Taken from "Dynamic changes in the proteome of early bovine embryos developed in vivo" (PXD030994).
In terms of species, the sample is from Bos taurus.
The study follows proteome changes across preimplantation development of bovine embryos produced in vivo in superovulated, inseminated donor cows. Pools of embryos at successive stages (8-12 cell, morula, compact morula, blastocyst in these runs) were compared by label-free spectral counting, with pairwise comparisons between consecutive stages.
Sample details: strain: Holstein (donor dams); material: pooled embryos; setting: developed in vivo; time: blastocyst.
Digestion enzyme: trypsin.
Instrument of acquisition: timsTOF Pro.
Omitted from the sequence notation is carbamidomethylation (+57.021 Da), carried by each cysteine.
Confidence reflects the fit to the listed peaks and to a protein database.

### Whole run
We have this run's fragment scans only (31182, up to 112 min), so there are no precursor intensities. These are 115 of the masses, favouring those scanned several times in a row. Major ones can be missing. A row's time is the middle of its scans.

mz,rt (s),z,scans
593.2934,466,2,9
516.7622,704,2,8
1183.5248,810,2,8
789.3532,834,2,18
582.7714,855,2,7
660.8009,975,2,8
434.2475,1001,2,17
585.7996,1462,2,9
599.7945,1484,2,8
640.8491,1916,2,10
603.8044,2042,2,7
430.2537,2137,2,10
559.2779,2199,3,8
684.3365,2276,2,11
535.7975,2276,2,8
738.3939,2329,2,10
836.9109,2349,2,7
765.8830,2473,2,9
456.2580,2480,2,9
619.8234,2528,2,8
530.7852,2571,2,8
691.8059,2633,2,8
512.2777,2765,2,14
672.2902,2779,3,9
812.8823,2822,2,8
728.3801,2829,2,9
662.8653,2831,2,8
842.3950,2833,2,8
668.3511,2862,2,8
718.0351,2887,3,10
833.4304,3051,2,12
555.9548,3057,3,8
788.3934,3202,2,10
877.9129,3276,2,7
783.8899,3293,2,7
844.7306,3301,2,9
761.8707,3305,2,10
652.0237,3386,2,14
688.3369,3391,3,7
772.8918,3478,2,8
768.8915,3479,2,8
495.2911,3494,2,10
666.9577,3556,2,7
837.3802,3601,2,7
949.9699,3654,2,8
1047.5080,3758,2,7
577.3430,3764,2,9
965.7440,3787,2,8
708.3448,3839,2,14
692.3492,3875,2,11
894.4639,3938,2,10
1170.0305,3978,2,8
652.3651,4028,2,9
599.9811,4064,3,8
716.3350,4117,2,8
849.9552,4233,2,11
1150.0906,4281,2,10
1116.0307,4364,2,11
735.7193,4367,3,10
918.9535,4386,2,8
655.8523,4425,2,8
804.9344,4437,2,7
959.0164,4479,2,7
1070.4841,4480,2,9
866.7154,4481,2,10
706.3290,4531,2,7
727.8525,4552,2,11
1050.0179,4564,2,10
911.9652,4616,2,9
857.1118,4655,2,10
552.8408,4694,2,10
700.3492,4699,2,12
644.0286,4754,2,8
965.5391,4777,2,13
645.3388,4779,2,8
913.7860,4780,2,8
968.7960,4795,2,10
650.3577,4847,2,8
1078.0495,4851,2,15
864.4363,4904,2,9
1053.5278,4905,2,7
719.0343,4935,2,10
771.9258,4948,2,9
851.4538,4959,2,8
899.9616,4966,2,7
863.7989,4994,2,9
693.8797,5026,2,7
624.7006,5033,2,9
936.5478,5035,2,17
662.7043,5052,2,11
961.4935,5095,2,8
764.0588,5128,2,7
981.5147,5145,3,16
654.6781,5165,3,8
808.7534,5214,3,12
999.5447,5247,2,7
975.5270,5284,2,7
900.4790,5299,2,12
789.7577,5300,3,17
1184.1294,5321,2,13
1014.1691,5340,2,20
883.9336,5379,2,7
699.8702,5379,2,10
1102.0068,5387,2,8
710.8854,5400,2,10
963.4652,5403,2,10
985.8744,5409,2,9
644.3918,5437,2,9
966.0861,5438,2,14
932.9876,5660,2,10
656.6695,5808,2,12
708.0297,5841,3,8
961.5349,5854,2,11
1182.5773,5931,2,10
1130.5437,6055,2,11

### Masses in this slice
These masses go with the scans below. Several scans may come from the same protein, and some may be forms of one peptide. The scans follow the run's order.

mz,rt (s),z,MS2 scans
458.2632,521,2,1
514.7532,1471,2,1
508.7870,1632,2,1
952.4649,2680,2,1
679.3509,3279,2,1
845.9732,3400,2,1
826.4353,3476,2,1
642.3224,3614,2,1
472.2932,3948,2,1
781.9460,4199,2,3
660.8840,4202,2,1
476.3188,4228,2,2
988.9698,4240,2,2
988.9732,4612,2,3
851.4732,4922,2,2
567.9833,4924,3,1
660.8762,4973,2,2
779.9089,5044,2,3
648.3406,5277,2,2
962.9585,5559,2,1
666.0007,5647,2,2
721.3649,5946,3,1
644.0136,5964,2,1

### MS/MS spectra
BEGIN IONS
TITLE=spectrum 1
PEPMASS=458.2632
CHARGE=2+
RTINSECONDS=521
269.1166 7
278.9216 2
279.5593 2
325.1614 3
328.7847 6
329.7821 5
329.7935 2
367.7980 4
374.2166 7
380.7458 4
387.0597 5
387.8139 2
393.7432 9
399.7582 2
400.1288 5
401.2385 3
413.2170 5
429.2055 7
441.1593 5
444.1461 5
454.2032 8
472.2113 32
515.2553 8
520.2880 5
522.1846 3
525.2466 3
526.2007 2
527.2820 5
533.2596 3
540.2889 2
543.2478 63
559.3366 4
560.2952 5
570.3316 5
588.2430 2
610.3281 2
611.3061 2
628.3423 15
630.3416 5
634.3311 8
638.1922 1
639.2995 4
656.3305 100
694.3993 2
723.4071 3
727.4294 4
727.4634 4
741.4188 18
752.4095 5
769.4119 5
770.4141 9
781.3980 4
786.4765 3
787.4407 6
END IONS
Top hit: ERADAIIK [confident]
From: Transketolase-like protein 1 (TKTL1, Q2NL26)
Marked peaks: 559.3366 = y5, 786.4765 = y7, 393.7432 = y7 2+, 472.2113 = b4, 543.2478 = b5, 656.3305 = b6, 769.4119 = b7, 454.2032 = b4-H2O, 639.2995 = b6-NH3, 515.2553 = a5, 741.4188 = a7

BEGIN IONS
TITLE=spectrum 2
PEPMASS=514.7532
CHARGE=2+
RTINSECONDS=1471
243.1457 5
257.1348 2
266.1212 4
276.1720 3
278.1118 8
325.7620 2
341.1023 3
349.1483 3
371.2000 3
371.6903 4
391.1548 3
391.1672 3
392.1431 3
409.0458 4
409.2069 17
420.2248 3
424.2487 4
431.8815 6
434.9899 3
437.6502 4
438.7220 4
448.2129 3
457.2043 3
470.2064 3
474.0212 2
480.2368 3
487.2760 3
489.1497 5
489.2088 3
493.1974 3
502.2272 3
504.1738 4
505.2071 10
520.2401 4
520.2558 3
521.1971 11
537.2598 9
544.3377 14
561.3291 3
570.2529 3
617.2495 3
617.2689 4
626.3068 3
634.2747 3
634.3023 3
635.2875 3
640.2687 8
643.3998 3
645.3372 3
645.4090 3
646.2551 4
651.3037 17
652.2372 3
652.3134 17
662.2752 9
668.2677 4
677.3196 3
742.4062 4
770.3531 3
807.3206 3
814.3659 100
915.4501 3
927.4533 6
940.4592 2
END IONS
Top hit: TIYNQDFK [confident]
From: Putative helicase MOV-10 (MOV10, Q0V8H6)
Marked peaks: 409.2069 = y3, 537.2598 = y4, 651.3037 = y5, 814.3659 = y6, 927.4533 = y7, 520.2401 = y4-NH3, 634.2747 = y5-NH3, 391.1548 = int. QDF, 521.1971 = int. YNQD

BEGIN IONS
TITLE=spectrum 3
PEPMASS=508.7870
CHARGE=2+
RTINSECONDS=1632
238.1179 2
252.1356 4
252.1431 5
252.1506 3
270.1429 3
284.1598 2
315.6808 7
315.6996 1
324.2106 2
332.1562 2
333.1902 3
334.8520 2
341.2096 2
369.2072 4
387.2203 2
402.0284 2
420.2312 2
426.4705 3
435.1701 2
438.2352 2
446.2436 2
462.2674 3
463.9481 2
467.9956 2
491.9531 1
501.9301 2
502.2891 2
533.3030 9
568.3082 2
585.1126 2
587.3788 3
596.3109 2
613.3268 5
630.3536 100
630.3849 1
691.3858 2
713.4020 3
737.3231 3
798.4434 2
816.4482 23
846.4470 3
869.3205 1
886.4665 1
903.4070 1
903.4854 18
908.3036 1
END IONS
Top hit: ISSVPAISSR [confident]
From: Prolargin (PRELP, Q9GKN8)
Marked peaks: 462.2674 = y4, 533.3030 = y5, 630.3536 = y6, 315.6808 = y6 2+, 816.4482 = y8, 903.4854 = y9, 387.2203 = b4, 332.1562 = y3-NH3, 613.3268 = y6-NH3, 798.4434 = y8-H2O, 886.4665 = y9-NH3, 270.1429 = b3-H2O, 369.2072 = b4-H2O, 284.1598 = int. SVP

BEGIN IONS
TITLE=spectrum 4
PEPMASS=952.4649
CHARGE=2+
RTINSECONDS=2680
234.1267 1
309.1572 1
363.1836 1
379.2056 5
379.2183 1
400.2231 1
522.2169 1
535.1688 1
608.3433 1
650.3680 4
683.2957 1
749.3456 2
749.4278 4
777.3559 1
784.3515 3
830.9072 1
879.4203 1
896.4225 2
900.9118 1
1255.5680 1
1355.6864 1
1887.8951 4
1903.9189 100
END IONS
Top hit: LHQTGIVNAWTSGNYDK [fairly confident]
From: Lactadherin (MFGE8, Q95114)
Marked peaks: 683.2957 = y6, 784.3515 = y7, 379.2056 = b3, 650.3680 = b6, 749.4278 = b7, 879.4203 = b16 2+, 522.2169 = y4-NH3, 1903.9189 = prec

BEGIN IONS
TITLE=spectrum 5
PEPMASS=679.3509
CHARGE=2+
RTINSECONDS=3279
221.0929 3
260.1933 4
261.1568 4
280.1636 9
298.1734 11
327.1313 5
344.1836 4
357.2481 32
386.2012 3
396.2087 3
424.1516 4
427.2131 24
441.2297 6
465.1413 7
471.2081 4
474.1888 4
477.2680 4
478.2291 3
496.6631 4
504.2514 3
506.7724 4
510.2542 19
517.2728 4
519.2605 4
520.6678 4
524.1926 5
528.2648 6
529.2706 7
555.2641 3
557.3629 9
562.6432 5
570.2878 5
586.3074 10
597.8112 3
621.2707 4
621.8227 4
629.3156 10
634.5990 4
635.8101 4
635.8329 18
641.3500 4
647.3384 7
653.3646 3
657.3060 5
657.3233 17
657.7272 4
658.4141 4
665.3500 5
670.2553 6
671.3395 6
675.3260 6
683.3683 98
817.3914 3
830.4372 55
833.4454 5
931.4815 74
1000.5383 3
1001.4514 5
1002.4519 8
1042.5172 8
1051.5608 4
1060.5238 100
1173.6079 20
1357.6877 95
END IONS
Top hit: SPIETFPNDPIK [confident]
From: Prostatic acid phosphatase (ACP3, A6H730)
Marked peaks: 260.1933 = y2, 357.2481 = y3, 586.3074 = y5, 683.3683 = y6, 830.4372 = y7, 931.4815 = y8, 1060.5238 = y9, 1173.6079 = y10, 635.8329 = y11 2+, 298.1734 = b3, 427.2131 = b4, 528.2648 = b5, 675.3260 = b6, 1001.4514 = b9, 665.3500 = y6-H2O, 1042.5172 = y9-H2O, 280.1636 = b3-H2O, 510.2542 = b5-H2O, 657.3233 = b6-H2O, 647.3384 = a6, 1357.6877 = prec, 441.2297 = int. PIET

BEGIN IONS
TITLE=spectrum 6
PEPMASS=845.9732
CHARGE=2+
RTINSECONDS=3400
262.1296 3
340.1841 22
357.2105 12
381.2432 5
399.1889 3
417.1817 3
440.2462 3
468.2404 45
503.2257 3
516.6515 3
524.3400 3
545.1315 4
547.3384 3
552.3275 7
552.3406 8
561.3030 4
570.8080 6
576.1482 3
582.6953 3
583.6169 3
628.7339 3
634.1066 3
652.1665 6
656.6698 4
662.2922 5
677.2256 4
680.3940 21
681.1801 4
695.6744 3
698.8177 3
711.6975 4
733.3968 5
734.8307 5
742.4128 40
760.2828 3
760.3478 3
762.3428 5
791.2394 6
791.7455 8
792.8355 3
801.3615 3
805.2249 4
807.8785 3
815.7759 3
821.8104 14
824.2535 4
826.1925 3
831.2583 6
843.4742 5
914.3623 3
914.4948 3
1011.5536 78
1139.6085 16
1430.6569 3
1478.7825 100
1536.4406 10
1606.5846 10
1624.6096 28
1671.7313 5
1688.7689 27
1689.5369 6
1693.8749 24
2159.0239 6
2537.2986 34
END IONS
Top hit: LVPEIQPATPAVSNVR [fairly confident]
From: Structural maintenance of chromosomes flexible hinge domain-containing protein 1 (SMCHD1, A0AAA9RTW0)
Marked peaks: 742.4128 = y7, 843.4742 = y8, 914.4948 = y9, 1011.5536 = y10, 1139.6085 = y11, 1478.7825 = y14, 552.3406 = b5, 680.3940 = b6, 561.3030 = y11-H2O 2+, 524.3400 = a5, 340.1841 = int. PEI, 468.2404 = int. PEIQ

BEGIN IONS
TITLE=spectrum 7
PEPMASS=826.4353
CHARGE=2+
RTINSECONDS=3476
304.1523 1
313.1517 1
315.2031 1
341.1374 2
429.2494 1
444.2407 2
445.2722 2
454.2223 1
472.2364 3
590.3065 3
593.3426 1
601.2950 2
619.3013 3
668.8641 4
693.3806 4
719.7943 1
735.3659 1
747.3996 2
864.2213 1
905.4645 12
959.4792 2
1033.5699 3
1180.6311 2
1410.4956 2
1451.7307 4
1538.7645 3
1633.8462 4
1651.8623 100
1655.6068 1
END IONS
Top hit: LSDGVFKPDTFQGLK [confident]
From: Prolargin (PRELP, Q9GKN8)
Marked peaks: 445.2722 = y4, 693.3806 = y6, 905.4645 = y8, 1033.5699 = y9, 1180.6311 = y10, 668.8641 = y12 2+, 1451.7307 = y13, 1538.7645 = y14, 472.2364 = b5, 619.3013 = b6, 747.3996 = b7, 959.4792 = b9, 444.2407 = y8-H2O 2+, 454.2223 = b5-H2O, 601.2950 = b6-H2O, 1651.8623 = prec

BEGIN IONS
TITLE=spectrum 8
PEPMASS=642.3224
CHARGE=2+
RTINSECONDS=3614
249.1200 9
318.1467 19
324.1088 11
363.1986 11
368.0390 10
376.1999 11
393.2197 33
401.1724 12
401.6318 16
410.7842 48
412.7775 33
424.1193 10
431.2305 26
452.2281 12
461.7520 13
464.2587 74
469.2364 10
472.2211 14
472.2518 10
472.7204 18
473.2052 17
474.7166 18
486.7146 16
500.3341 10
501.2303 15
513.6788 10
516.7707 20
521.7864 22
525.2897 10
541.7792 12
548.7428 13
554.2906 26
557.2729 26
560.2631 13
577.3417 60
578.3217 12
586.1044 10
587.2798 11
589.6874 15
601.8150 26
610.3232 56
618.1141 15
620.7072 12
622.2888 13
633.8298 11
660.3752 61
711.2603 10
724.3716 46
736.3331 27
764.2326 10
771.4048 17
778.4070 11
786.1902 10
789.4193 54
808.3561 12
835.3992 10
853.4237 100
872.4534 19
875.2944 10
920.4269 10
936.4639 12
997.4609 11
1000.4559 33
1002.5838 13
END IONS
Top hit: LGLM(ox)EM(ox)IAFAR [confident]
From: Glycerol-3-phosphate dehydrogenase [NAD(+)] (GPD1L, A6QQR7)
Marked peaks: 393.2197 = y3, 464.2587 = y4, 577.3417 = y5, 724.3716 = y6, 853.4237 = y7, 1000.4559 = y8, 557.2729 = y9 2+, 431.2305 = b4, 376.1999 = y3-NH3, 660.3752 = y6-CH4SO, 789.4193 = y7-CH4SO, 835.3992 = y7-H2O, 610.3232 = prec-CH4SO 2+, 318.1467 = int. GLM(ox), 424.1193 = int. M(ox)EM(ox)

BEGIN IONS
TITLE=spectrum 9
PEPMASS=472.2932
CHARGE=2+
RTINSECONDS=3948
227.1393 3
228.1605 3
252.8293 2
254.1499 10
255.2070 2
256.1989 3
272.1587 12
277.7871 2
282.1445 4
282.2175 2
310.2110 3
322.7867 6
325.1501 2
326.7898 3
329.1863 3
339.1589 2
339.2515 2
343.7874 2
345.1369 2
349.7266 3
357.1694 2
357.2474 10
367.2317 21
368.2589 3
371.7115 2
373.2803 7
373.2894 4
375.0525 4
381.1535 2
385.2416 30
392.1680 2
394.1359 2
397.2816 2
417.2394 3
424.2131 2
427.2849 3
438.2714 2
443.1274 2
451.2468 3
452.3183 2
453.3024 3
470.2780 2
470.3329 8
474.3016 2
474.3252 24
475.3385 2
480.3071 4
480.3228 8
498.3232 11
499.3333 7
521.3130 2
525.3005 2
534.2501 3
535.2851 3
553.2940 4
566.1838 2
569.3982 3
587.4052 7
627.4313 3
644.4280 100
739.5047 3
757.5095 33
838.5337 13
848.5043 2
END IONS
Top hit: DALGITLIK [confident]
From: Glycerol-3-phosphate dehydrogenase [NAD(+)] (GPD1L, A6QQR7)
Marked peaks: 373.2803 = y3, 474.3252 = y4, 587.4052 = y5, 644.4280 = y6, 757.5095 = y7, 357.1694 = b4, 569.3982 = y5-H2O, 739.5047 = y7-H2O, 282.1445 = b3-H2O, 339.1589 = b4-H2O, 553.2940 = b6-H2O, 272.1587 = a3, 385.2416 = int. LGIT

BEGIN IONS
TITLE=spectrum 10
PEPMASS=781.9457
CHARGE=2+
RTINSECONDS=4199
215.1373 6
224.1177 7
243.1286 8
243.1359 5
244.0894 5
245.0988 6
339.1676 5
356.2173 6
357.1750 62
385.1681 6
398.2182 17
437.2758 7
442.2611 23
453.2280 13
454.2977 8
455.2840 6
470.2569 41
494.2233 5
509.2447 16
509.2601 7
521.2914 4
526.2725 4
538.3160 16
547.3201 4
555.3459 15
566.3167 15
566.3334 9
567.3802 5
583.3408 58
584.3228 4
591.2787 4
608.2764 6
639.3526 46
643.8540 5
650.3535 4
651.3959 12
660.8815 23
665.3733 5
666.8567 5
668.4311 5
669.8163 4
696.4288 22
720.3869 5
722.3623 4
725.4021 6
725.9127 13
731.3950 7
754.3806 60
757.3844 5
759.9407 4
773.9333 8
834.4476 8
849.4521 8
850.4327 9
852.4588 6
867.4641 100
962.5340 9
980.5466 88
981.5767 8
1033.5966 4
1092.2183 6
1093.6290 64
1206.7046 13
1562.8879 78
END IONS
Top hit: LENLLLLDLQHNK [confident]
From: Prolargin (PRELP, Q9GKN8)
Marked peaks: 526.2725 = y4, 639.3526 = y5, 754.3806 = y6, 867.4641 = y7, 980.5466 = y8, 1093.6290 = y9, 547.3201 = y9 2+, 1206.7046 = y10, 660.8815 = y11 2+, 725.4021 = y12 2+, 243.1359 = b2, 357.1750 = b3, 470.2569 = b4, 583.3408 = b5, 696.4288 = b6, 509.2447 = y4-NH3, 849.4521 = y7-H2O, 850.4327 = y7-NH3, 962.5340 = y8-H2O, 538.3160 = y9-H2O 2+, 339.1676 = b3-H2O, 453.2280 = b4-NH3, 566.3167 = b5-NH3, 215.1373 = a2, 442.2611 = a4, 555.3459 = a5, 668.4311 = a6, 1562.8879 = prec, 244.0894 = int. EN, 454.2977 = int. NLLL, 455.2840 = int. LLLD

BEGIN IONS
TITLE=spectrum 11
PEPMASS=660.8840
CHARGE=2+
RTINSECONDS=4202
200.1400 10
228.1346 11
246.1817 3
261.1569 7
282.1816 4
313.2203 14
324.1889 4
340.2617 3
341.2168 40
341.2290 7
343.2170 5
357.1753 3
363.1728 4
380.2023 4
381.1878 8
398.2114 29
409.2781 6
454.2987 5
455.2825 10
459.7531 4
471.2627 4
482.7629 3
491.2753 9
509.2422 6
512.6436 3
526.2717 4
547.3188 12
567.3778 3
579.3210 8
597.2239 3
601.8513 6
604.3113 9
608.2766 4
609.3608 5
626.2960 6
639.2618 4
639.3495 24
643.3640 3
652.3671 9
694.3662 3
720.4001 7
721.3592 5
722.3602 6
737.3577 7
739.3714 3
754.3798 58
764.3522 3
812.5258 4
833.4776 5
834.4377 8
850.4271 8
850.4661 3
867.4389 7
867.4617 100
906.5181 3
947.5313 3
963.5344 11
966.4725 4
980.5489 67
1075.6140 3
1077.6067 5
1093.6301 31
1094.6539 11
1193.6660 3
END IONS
Relative to scan 10, this peptide measures about 242.12 Da lighter. The peaks in common include scan 10's y4, y5, y6, y7, y8, y9 and y9 2+. Moved by the same mass: that scan's b4 to 228.1346 (b2 here), b5 to 341.2168 (b3 here), b6 to 454.2987 (b4 here).
Top hit: NLLLLDLQHNK [confident]
From: Prolargin (PRELP, Q9GKN8)
Marked peaks: 261.1569 = y2, 398.2114 = y3, 526.2717 = y4, 639.3495 = y5, 754.3798 = y6, 867.4617 = y7, 980.5489 = y8, 1093.6301 = y9, 547.3188 = y9 2+, 228.1346 = b2, 341.2168 = b3, 454.2987 = b4, 567.3778 = b5, 380.2023 = y3-H2O, 381.1878 = y3-NH3, 509.2422 = y4-NH3, 737.3577 = y6-NH3, 850.4271 = y7-NH3, 963.5344 = y8-NH3, 1075.6140 = y9-H2O, 324.1889 = b3-NH3, 906.5181 = b8-NH3, 579.3210 = b10-NH3 2+, 200.1400 = a2, 313.2203 = a3, 652.3671 = prec-NH3 2+, 357.1753 = int. DLQ, 455.2825 = int. LLLD

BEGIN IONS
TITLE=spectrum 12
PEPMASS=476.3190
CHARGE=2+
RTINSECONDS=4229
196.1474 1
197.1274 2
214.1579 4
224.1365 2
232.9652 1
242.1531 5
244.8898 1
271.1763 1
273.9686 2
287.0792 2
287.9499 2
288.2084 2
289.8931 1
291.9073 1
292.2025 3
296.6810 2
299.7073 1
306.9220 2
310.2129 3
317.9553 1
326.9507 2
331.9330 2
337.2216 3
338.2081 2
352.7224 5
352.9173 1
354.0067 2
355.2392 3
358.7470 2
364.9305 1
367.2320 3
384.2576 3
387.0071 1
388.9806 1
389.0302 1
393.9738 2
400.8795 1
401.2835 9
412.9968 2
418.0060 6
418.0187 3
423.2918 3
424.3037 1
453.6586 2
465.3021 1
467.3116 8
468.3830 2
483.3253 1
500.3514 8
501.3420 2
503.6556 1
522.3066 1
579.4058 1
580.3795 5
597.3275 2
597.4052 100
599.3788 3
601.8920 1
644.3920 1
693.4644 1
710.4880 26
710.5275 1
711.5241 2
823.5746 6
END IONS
Top hit: QLLPVLLR [confident]
From: Putative helicase MOV-10 (MOV10, Q0V8H6)
Marked peaks: 288.2084 = y2, 401.2835 = y3, 500.3514 = y4, 597.4052 = y5, 710.4880 = y6, 823.5746 = y7, 242.1531 = b2, 355.2392 = b3, 271.1763 = y2-NH3, 384.2576 = y3-NH3, 483.3253 = y4-NH3, 580.3795 = y5-NH3, 693.4644 = y6-NH3, 224.1365 = b2-H2O, 337.2216 = b3-H2O, 338.2081 = b3-NH3, 214.1579 = a2, 467.3116 = prec-H2O 2+, 197.1274 = int. PV, 310.2129 = int. LPV, 423.2918 = int. LLPV

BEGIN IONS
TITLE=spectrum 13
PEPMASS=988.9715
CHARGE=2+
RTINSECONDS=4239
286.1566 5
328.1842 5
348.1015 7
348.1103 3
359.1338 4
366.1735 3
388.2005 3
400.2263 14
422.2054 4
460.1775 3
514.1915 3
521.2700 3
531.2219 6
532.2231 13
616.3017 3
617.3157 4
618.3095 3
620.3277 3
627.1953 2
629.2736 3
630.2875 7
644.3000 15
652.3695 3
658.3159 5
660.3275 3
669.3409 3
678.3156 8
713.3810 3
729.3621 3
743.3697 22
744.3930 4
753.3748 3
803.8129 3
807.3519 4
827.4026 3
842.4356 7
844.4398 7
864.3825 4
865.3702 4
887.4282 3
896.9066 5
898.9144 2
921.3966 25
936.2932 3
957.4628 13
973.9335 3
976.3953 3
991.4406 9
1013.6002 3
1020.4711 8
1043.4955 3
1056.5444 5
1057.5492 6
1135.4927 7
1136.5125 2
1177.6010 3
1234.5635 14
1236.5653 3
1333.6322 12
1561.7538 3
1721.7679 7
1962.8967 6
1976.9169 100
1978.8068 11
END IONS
Top hit: LAACDIVVDVGGEYDPQR [confident]
From: MYG1 exonuclease (MYG1, Q58DG1)
Marked peaks: 400.2263 = y3, 678.3156 = y5, 807.3519 = y6, 864.3825 = y7, 921.3966 = y8, 1020.4711 = y9, 1135.4927 = y10, 1234.5635 = y11, 1333.6322 = y12, 1561.7538 = y14, 1721.7679 = y15, 896.9066 = y16 2+, 531.2219 = b5, 644.3000 = b6, 743.3697 = b7, 842.4356 = b8, 957.4628 = b9, 1056.5444 = b10, 658.3159 = y12-H2O 2+, 1976.9169 = prec, 328.1842 = int. DIV, 1057.5492 = b10 M+1

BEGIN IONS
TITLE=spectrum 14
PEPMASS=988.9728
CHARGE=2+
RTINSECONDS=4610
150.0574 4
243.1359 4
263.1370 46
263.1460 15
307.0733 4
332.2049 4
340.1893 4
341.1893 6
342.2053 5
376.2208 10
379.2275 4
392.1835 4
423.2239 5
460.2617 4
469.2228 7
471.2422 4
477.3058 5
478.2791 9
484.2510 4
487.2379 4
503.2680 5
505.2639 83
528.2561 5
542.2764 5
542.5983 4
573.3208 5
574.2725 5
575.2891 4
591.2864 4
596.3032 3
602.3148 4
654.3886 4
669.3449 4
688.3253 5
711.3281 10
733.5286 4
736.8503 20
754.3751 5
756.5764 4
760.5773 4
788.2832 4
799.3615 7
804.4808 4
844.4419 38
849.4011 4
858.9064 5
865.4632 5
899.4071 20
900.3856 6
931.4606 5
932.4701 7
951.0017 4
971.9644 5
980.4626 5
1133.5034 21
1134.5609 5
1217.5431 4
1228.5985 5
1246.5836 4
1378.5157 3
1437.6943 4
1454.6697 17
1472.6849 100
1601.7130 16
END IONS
Top hit: YVLEPEISFTSDNSFTK [confident]
From: UDP-glucose ceramide glucosyltransferase-like 1 (UGGT1, A0AAA9TE87)
Marked peaks: 596.3032 = y5, 711.3281 = y6, 899.4071 = y8, 1133.5034 = y10, 1246.5836 = y11, 688.3253 = y12 2+, 1472.6849 = y13, 736.8503 = y13 2+, 1601.7130 = y14, 263.1370 = b2, 376.2208 = b3, 505.2639 = b4, 602.3148 = b5, 844.4419 = b7, 931.4606 = b8, 1228.5985 = y11-H2O, 1454.6697 = y13-H2O, 849.4011 = y15-NH3 2+, 980.4626 = prec-NH3 2+

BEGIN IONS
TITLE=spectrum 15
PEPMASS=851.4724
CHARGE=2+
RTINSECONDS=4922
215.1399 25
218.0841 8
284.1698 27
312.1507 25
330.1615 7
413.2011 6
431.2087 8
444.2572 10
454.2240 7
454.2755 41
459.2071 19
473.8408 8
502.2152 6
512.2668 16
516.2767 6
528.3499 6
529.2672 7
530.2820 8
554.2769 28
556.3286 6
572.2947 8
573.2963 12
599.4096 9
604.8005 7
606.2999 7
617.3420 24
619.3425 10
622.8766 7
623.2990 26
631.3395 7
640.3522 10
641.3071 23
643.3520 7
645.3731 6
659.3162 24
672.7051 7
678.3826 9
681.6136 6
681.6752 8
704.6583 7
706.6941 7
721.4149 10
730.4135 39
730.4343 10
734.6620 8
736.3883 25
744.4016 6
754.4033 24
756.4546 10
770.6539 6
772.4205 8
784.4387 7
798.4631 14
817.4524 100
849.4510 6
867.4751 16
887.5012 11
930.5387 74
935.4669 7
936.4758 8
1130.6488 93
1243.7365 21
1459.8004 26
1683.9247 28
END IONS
Top hit: EISELSLLSLYGIHK [confident]
From: Prostatic acid phosphatase (ACP3, A6H730)
Marked peaks: 284.1698 = y2, 454.2755 = y4, 617.3420 = y5, 730.4343 = y6, 817.4524 = y7, 930.5387 = y8, 1130.6488 = y10, 1243.7365 = y11, 1459.8004 = y13, 730.4135 = y13 2+, 330.1615 = b3, 459.2071 = b4, 572.2947 = b5, 659.3162 = b6, 772.4205 = b7, 678.3826 = y12-NH3 2+, 721.4149 = y13-H2O 2+, 312.1507 = b3-H2O, 554.2769 = b5-H2O, 641.3071 = b6-H2O, 754.4033 = b7-H2O, 867.4751 = b8-H2O, 215.1399 = a2, 431.2087 = a4

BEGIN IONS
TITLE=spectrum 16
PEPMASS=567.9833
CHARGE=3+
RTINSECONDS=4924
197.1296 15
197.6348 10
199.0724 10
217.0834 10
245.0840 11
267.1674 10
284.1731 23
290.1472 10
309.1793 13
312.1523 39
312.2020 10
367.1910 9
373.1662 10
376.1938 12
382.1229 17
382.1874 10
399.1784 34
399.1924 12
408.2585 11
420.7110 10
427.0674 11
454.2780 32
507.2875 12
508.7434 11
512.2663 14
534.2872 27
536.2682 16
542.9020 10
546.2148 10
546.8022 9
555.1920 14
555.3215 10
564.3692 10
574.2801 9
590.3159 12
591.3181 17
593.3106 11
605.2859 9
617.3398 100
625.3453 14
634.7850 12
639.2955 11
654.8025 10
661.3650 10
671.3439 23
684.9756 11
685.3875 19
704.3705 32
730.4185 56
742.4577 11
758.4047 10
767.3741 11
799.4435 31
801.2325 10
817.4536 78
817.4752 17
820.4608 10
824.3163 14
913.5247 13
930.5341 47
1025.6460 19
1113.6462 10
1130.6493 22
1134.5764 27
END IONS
Same neutral mass as scan 15, at another charge and at about the same time. The peaks in common include scan 15's y2, y4, y5, y6, y7, y8 and y10.
Top hit: EISELSLLSLYGIHK [confident]
From: Prostatic acid phosphatase (ACP3, A6H730)
Marked peaks: 284.1731 = y2, 454.2780 = y4, 617.3398 = y5, 309.1793 = y5 2+, 730.4185 = y6, 817.4536 = y7, 930.5341 = y8, 1130.6493 = y10, 799.4435 = y7-H2O, 913.5247 = y8-NH3, 1113.6462 = y10-NH3, 312.1523 = b3-H2O, 199.0724 = int. SE-H2O, 217.0834 = int. SE

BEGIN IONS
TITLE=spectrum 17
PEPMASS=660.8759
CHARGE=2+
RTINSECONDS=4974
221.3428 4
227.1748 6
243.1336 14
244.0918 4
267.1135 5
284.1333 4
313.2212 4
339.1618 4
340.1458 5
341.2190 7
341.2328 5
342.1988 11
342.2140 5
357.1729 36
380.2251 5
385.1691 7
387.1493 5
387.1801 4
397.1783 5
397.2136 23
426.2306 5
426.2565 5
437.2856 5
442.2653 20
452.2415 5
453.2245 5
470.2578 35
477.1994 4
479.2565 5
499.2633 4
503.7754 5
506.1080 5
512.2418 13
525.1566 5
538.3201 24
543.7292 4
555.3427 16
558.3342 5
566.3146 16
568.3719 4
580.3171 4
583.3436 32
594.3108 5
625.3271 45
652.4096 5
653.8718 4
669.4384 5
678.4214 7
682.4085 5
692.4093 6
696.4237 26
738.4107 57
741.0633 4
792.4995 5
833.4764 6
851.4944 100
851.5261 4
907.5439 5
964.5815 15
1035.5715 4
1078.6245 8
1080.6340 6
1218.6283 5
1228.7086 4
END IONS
Relative to scan 10, the neutral mass is about 242.14 Da lighter. Shared peaks include that scan's b2, b3, b4, b5 and b6. Moved by the same mass: that scan's y4 to 284.1333 (y2 here), y5 to 397.2136 (y3 here), y6 to 512.2418 (y4 here), y7 to 625.3271 (y5 here), y8 to 738.4107 (y6 here).
Top hit: LENLLLLDLQH [confident]
From: Prolargin (PRELP, Q9GKN8)
Marked peaks: 284.1333 = y2, 397.2136 = y3, 512.2418 = y4, 625.3271 = y5, 738.4107 = y6, 851.4944 = y7, 426.2565 = y7 2+, 964.5815 = y8, 1078.6245 = y9, 243.1336 = b2, 357.1729 = b3, 470.2578 = b4, 583.3436 = b5, 696.4237 = b6, 267.1135 = y2-NH3, 833.4764 = y7-H2O, 339.1618 = b3-H2O, 340.1458 = b3-NH3, 452.2415 = b4-H2O, 453.2245 = b4-NH3, 566.3146 = b5-NH3, 678.4214 = b6-H2O, 792.4995 = b7-NH3, 442.2653 = a4, 227.1748 = int. LL, 244.0918 = int. EN, 341.2190 = int. NLL, 342.1988 = int. LLD

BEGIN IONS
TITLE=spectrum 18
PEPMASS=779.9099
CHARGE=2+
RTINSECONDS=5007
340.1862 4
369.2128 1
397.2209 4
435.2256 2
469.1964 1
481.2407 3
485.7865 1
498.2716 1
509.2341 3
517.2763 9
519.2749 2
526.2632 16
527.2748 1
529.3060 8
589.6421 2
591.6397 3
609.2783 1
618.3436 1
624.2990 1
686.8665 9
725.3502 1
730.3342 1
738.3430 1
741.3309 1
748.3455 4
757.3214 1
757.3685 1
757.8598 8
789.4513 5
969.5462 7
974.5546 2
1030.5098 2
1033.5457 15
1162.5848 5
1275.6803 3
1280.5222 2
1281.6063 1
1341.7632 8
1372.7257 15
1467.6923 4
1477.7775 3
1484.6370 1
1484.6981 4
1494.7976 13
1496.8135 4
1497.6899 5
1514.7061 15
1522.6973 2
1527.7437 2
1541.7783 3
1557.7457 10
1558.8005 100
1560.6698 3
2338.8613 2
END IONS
Top hit: WPLEPM(ox)LFPVASR [confident]
From: Putative helicase MOV-10 (MOV10, Q0V8H6)
Marked peaks: 529.3060 = y5, 789.4513 = y7, 1033.5457 = y9, 517.2763 = y9 2+, 1162.5848 = y10, 1275.6803 = y11, 1372.7257 = y12, 686.8665 = y12 2+, 397.2209 = b3, 526.2632 = b4, 1030.5098 = b8, 969.5462 = y9-CH4SO, 498.2716 = a4, 1558.8005 = prec, 340.1862 = int. PLE

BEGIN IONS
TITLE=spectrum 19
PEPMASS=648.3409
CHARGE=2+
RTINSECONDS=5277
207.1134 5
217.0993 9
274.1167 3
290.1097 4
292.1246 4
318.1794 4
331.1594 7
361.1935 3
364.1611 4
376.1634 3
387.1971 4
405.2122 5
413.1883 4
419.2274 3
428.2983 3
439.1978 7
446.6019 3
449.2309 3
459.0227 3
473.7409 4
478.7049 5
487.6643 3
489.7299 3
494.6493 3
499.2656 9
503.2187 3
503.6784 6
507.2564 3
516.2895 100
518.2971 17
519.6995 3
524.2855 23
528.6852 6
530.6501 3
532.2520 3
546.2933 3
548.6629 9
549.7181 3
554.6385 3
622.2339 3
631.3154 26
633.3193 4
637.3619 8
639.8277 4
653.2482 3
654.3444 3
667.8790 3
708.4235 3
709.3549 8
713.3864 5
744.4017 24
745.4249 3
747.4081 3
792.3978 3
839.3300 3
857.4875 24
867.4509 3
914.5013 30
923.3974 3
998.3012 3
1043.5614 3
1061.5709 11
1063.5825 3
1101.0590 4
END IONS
Top hit: FSFGLLDPPFR [confident]
From: Structural maintenance of chromosomes flexible hinge domain-containing protein 1 (SMCHD1, A0AAA9RTW0)
Marked peaks: 516.2895 = y4, 631.3154 = y5, 744.4017 = y6, 857.4875 = y7, 914.5013 = y8, 1061.5709 = y9, 439.1978 = b4, 499.2656 = y4-NH3, 1043.5614 = y9-H2O, 217.0993 = b2-H2O, 364.1611 = b3-H2O, 207.1134 = a2, 639.8277 = prec-NH3 2+, 274.1167 = int. SFG-H2O, 292.1246 = int. SFG, 318.1794 = int. FGL, 405.2122 = int. SFGL

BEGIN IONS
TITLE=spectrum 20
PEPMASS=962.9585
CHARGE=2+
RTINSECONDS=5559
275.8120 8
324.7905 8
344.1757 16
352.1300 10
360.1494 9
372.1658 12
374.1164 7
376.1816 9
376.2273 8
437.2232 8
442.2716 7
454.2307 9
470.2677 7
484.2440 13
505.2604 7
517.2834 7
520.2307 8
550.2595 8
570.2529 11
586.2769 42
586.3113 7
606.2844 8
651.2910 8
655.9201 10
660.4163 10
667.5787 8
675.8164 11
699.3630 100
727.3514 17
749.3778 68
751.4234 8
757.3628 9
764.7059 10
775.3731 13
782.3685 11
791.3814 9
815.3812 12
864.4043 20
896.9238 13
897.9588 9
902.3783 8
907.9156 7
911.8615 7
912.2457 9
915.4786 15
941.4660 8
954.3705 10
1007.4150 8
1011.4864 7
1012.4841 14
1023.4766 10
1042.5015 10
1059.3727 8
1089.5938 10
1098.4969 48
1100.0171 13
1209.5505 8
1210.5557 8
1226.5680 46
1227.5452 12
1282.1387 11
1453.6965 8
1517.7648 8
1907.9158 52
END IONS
Top hit: (ac)-STIQNLQSFDPFADATK [confident]
From: a variant or close relative of Eukaryotic translation initiation factor 1 (EIF1, Q5E938)
Marked peaks: 505.2604 = y5, 749.3778 = y7, 864.4043 = y8, 1011.4864 = y9, 1098.4969 = y10, 1226.5680 = y11, 1453.6965 = y13, 727.3514 = y13 2+, 791.3814 = y14 2+, 344.1757 = b3, 586.2769 = b5, 699.3630 = b6, 1209.5505 = y11-NH3, 782.3685 = y14-H2O 2+, 454.2307 = b4-H2O, 1210.5557 = y11-NH3 M+1

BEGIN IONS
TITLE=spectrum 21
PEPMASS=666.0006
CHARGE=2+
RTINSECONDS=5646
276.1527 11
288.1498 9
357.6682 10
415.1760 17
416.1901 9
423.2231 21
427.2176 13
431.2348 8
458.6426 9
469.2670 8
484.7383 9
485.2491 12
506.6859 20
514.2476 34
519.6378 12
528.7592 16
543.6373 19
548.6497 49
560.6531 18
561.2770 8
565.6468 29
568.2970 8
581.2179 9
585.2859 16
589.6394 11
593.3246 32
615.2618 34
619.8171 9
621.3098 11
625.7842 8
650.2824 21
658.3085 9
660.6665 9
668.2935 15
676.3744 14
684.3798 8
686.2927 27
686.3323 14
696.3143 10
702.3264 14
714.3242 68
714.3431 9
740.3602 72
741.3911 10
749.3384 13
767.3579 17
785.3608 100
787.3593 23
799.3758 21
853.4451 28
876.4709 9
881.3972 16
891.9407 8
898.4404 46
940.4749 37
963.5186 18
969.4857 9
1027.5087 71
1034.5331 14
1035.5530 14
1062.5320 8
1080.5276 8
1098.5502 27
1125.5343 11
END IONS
Top hit: not identified

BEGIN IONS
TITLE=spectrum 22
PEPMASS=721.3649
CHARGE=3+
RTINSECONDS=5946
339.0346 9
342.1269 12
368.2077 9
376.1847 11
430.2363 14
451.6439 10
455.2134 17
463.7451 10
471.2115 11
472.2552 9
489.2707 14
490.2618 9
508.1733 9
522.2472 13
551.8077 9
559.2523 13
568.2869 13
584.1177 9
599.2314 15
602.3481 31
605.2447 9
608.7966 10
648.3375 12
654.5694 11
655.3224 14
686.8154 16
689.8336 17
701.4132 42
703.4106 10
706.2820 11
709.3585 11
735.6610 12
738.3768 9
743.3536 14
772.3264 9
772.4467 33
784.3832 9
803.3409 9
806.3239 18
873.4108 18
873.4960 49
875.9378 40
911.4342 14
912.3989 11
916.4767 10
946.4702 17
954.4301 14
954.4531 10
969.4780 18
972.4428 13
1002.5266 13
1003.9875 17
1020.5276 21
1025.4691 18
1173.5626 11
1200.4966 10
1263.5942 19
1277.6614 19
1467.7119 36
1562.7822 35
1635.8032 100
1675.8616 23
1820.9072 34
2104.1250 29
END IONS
Top hit: DTTPDELLSAVM(ox)TAVLQDVK [fairly confident]
From: Acetyl-CoA acyltransferase 1 (ACAA1, Q3ZC41)
Marked peaks: 489.2707 = y4, 602.3481 = y5, 701.4132 = y6, 772.4467 = y7, 873.4960 = y8, 1020.5276 = y9, 1277.6614 = y12, 772.3264 = b7, 972.4428 = b9, 1002.5266 = y9-H2O, 954.4301 = b9-H2O, 1025.4691 = b10-H2O, 342.1269 = int. PDE, 655.3224 = int. PDELLS

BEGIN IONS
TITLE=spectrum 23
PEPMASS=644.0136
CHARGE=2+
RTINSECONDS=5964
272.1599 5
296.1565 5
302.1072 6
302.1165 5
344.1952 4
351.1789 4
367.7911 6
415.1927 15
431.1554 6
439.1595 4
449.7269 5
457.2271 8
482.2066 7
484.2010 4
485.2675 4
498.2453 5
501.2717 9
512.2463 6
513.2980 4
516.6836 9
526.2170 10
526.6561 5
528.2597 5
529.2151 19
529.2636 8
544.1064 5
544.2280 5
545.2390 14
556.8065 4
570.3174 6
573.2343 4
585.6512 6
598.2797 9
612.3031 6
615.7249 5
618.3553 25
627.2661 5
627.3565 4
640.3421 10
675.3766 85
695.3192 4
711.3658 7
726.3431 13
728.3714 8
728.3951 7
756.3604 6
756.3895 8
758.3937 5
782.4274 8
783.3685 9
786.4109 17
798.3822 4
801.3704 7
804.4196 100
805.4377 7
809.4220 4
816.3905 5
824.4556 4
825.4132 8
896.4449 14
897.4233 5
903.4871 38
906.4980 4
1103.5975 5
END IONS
Top hit: unknown

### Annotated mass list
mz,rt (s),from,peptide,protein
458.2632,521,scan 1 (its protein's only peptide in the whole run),ERADAIIK,TKTL1 (rests on one peptide)
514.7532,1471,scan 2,TIYNQDFK,MOV10
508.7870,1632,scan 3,ISSVPAISSR,PRELP
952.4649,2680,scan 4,LHQTGIVNAWTSGNYDK,MFGE8
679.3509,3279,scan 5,SPIETFPNDPIK,ACP3
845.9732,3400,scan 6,LVPEIQPATPAVSNVR,SMCHD1
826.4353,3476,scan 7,LSDGVFKPDTFQGLK,PRELP
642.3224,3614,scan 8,LGLM(ox)EM(ox)IAFAR,GPD1L
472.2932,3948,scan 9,DALGITLIK,GPD1L
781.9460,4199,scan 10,LENLLLLDLQHNK,PRELP
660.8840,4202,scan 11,NLLLLDLQHNK,PRELP
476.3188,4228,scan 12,QLLPVLLR,MOV10
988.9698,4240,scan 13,LAACDIVVDVGGEYDPQR,MYG1
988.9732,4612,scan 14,YVLEPEISFTSDNSFTK,UGGT1
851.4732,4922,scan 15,EISELSLLSLYGIHK,ACP3
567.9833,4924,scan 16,EISELSLLSLYGIHK,ACP3
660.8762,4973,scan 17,LENLLLLDLQH,PRELP
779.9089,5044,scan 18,WPLEPM(ox)LFPVASR,MOV10
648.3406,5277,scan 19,FSFGLLDPPFR,SMCHD1
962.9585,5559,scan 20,(ac)-STIQNLQSFDPFADATK,a variant or close relative of EIF1
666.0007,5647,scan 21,not assigned,-
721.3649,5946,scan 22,DTTPDELLSAVM(ox)TAVLQDVK,ACAA1
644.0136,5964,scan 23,not assigned,-

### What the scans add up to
- Scans 2, 12 and 18: 3 peptides of Putative helicase MOV-10 (MOV10, Q0V8H6). These scans cover residues 37-44, 302-309 and 467-479 of its 1003 residues.
- Scans 3, 7, 10, 11 and 17: 5 peptides of Prolargin (PRELP, Q9GKN8). These scans cover residues 193-220 and 302-311 of its 381 residues.
- Scans 5, 15 and 16: 2 peptides of Prostatic acid phosphatase (ACP3, A6H730). These scans cover residues 50-61 and 239-253 of its 387 residues.
- Scans 6 and 19: 2 peptides of Structural maintenance of chromosomes flexible hinge domain-containing protein 1 (SMCHD1, A0AAA9RTW0). These scans cover residues 823-833 and 1488-1503 of its 2007 residues.
- Scans 8 and 9: 2 peptides of Glycerol-3-phosphate dehydrogenase [NAD(+)] (GPD1L, A6QQR7). These scans cover residues 114-122 and 232-242 of its 351 residues.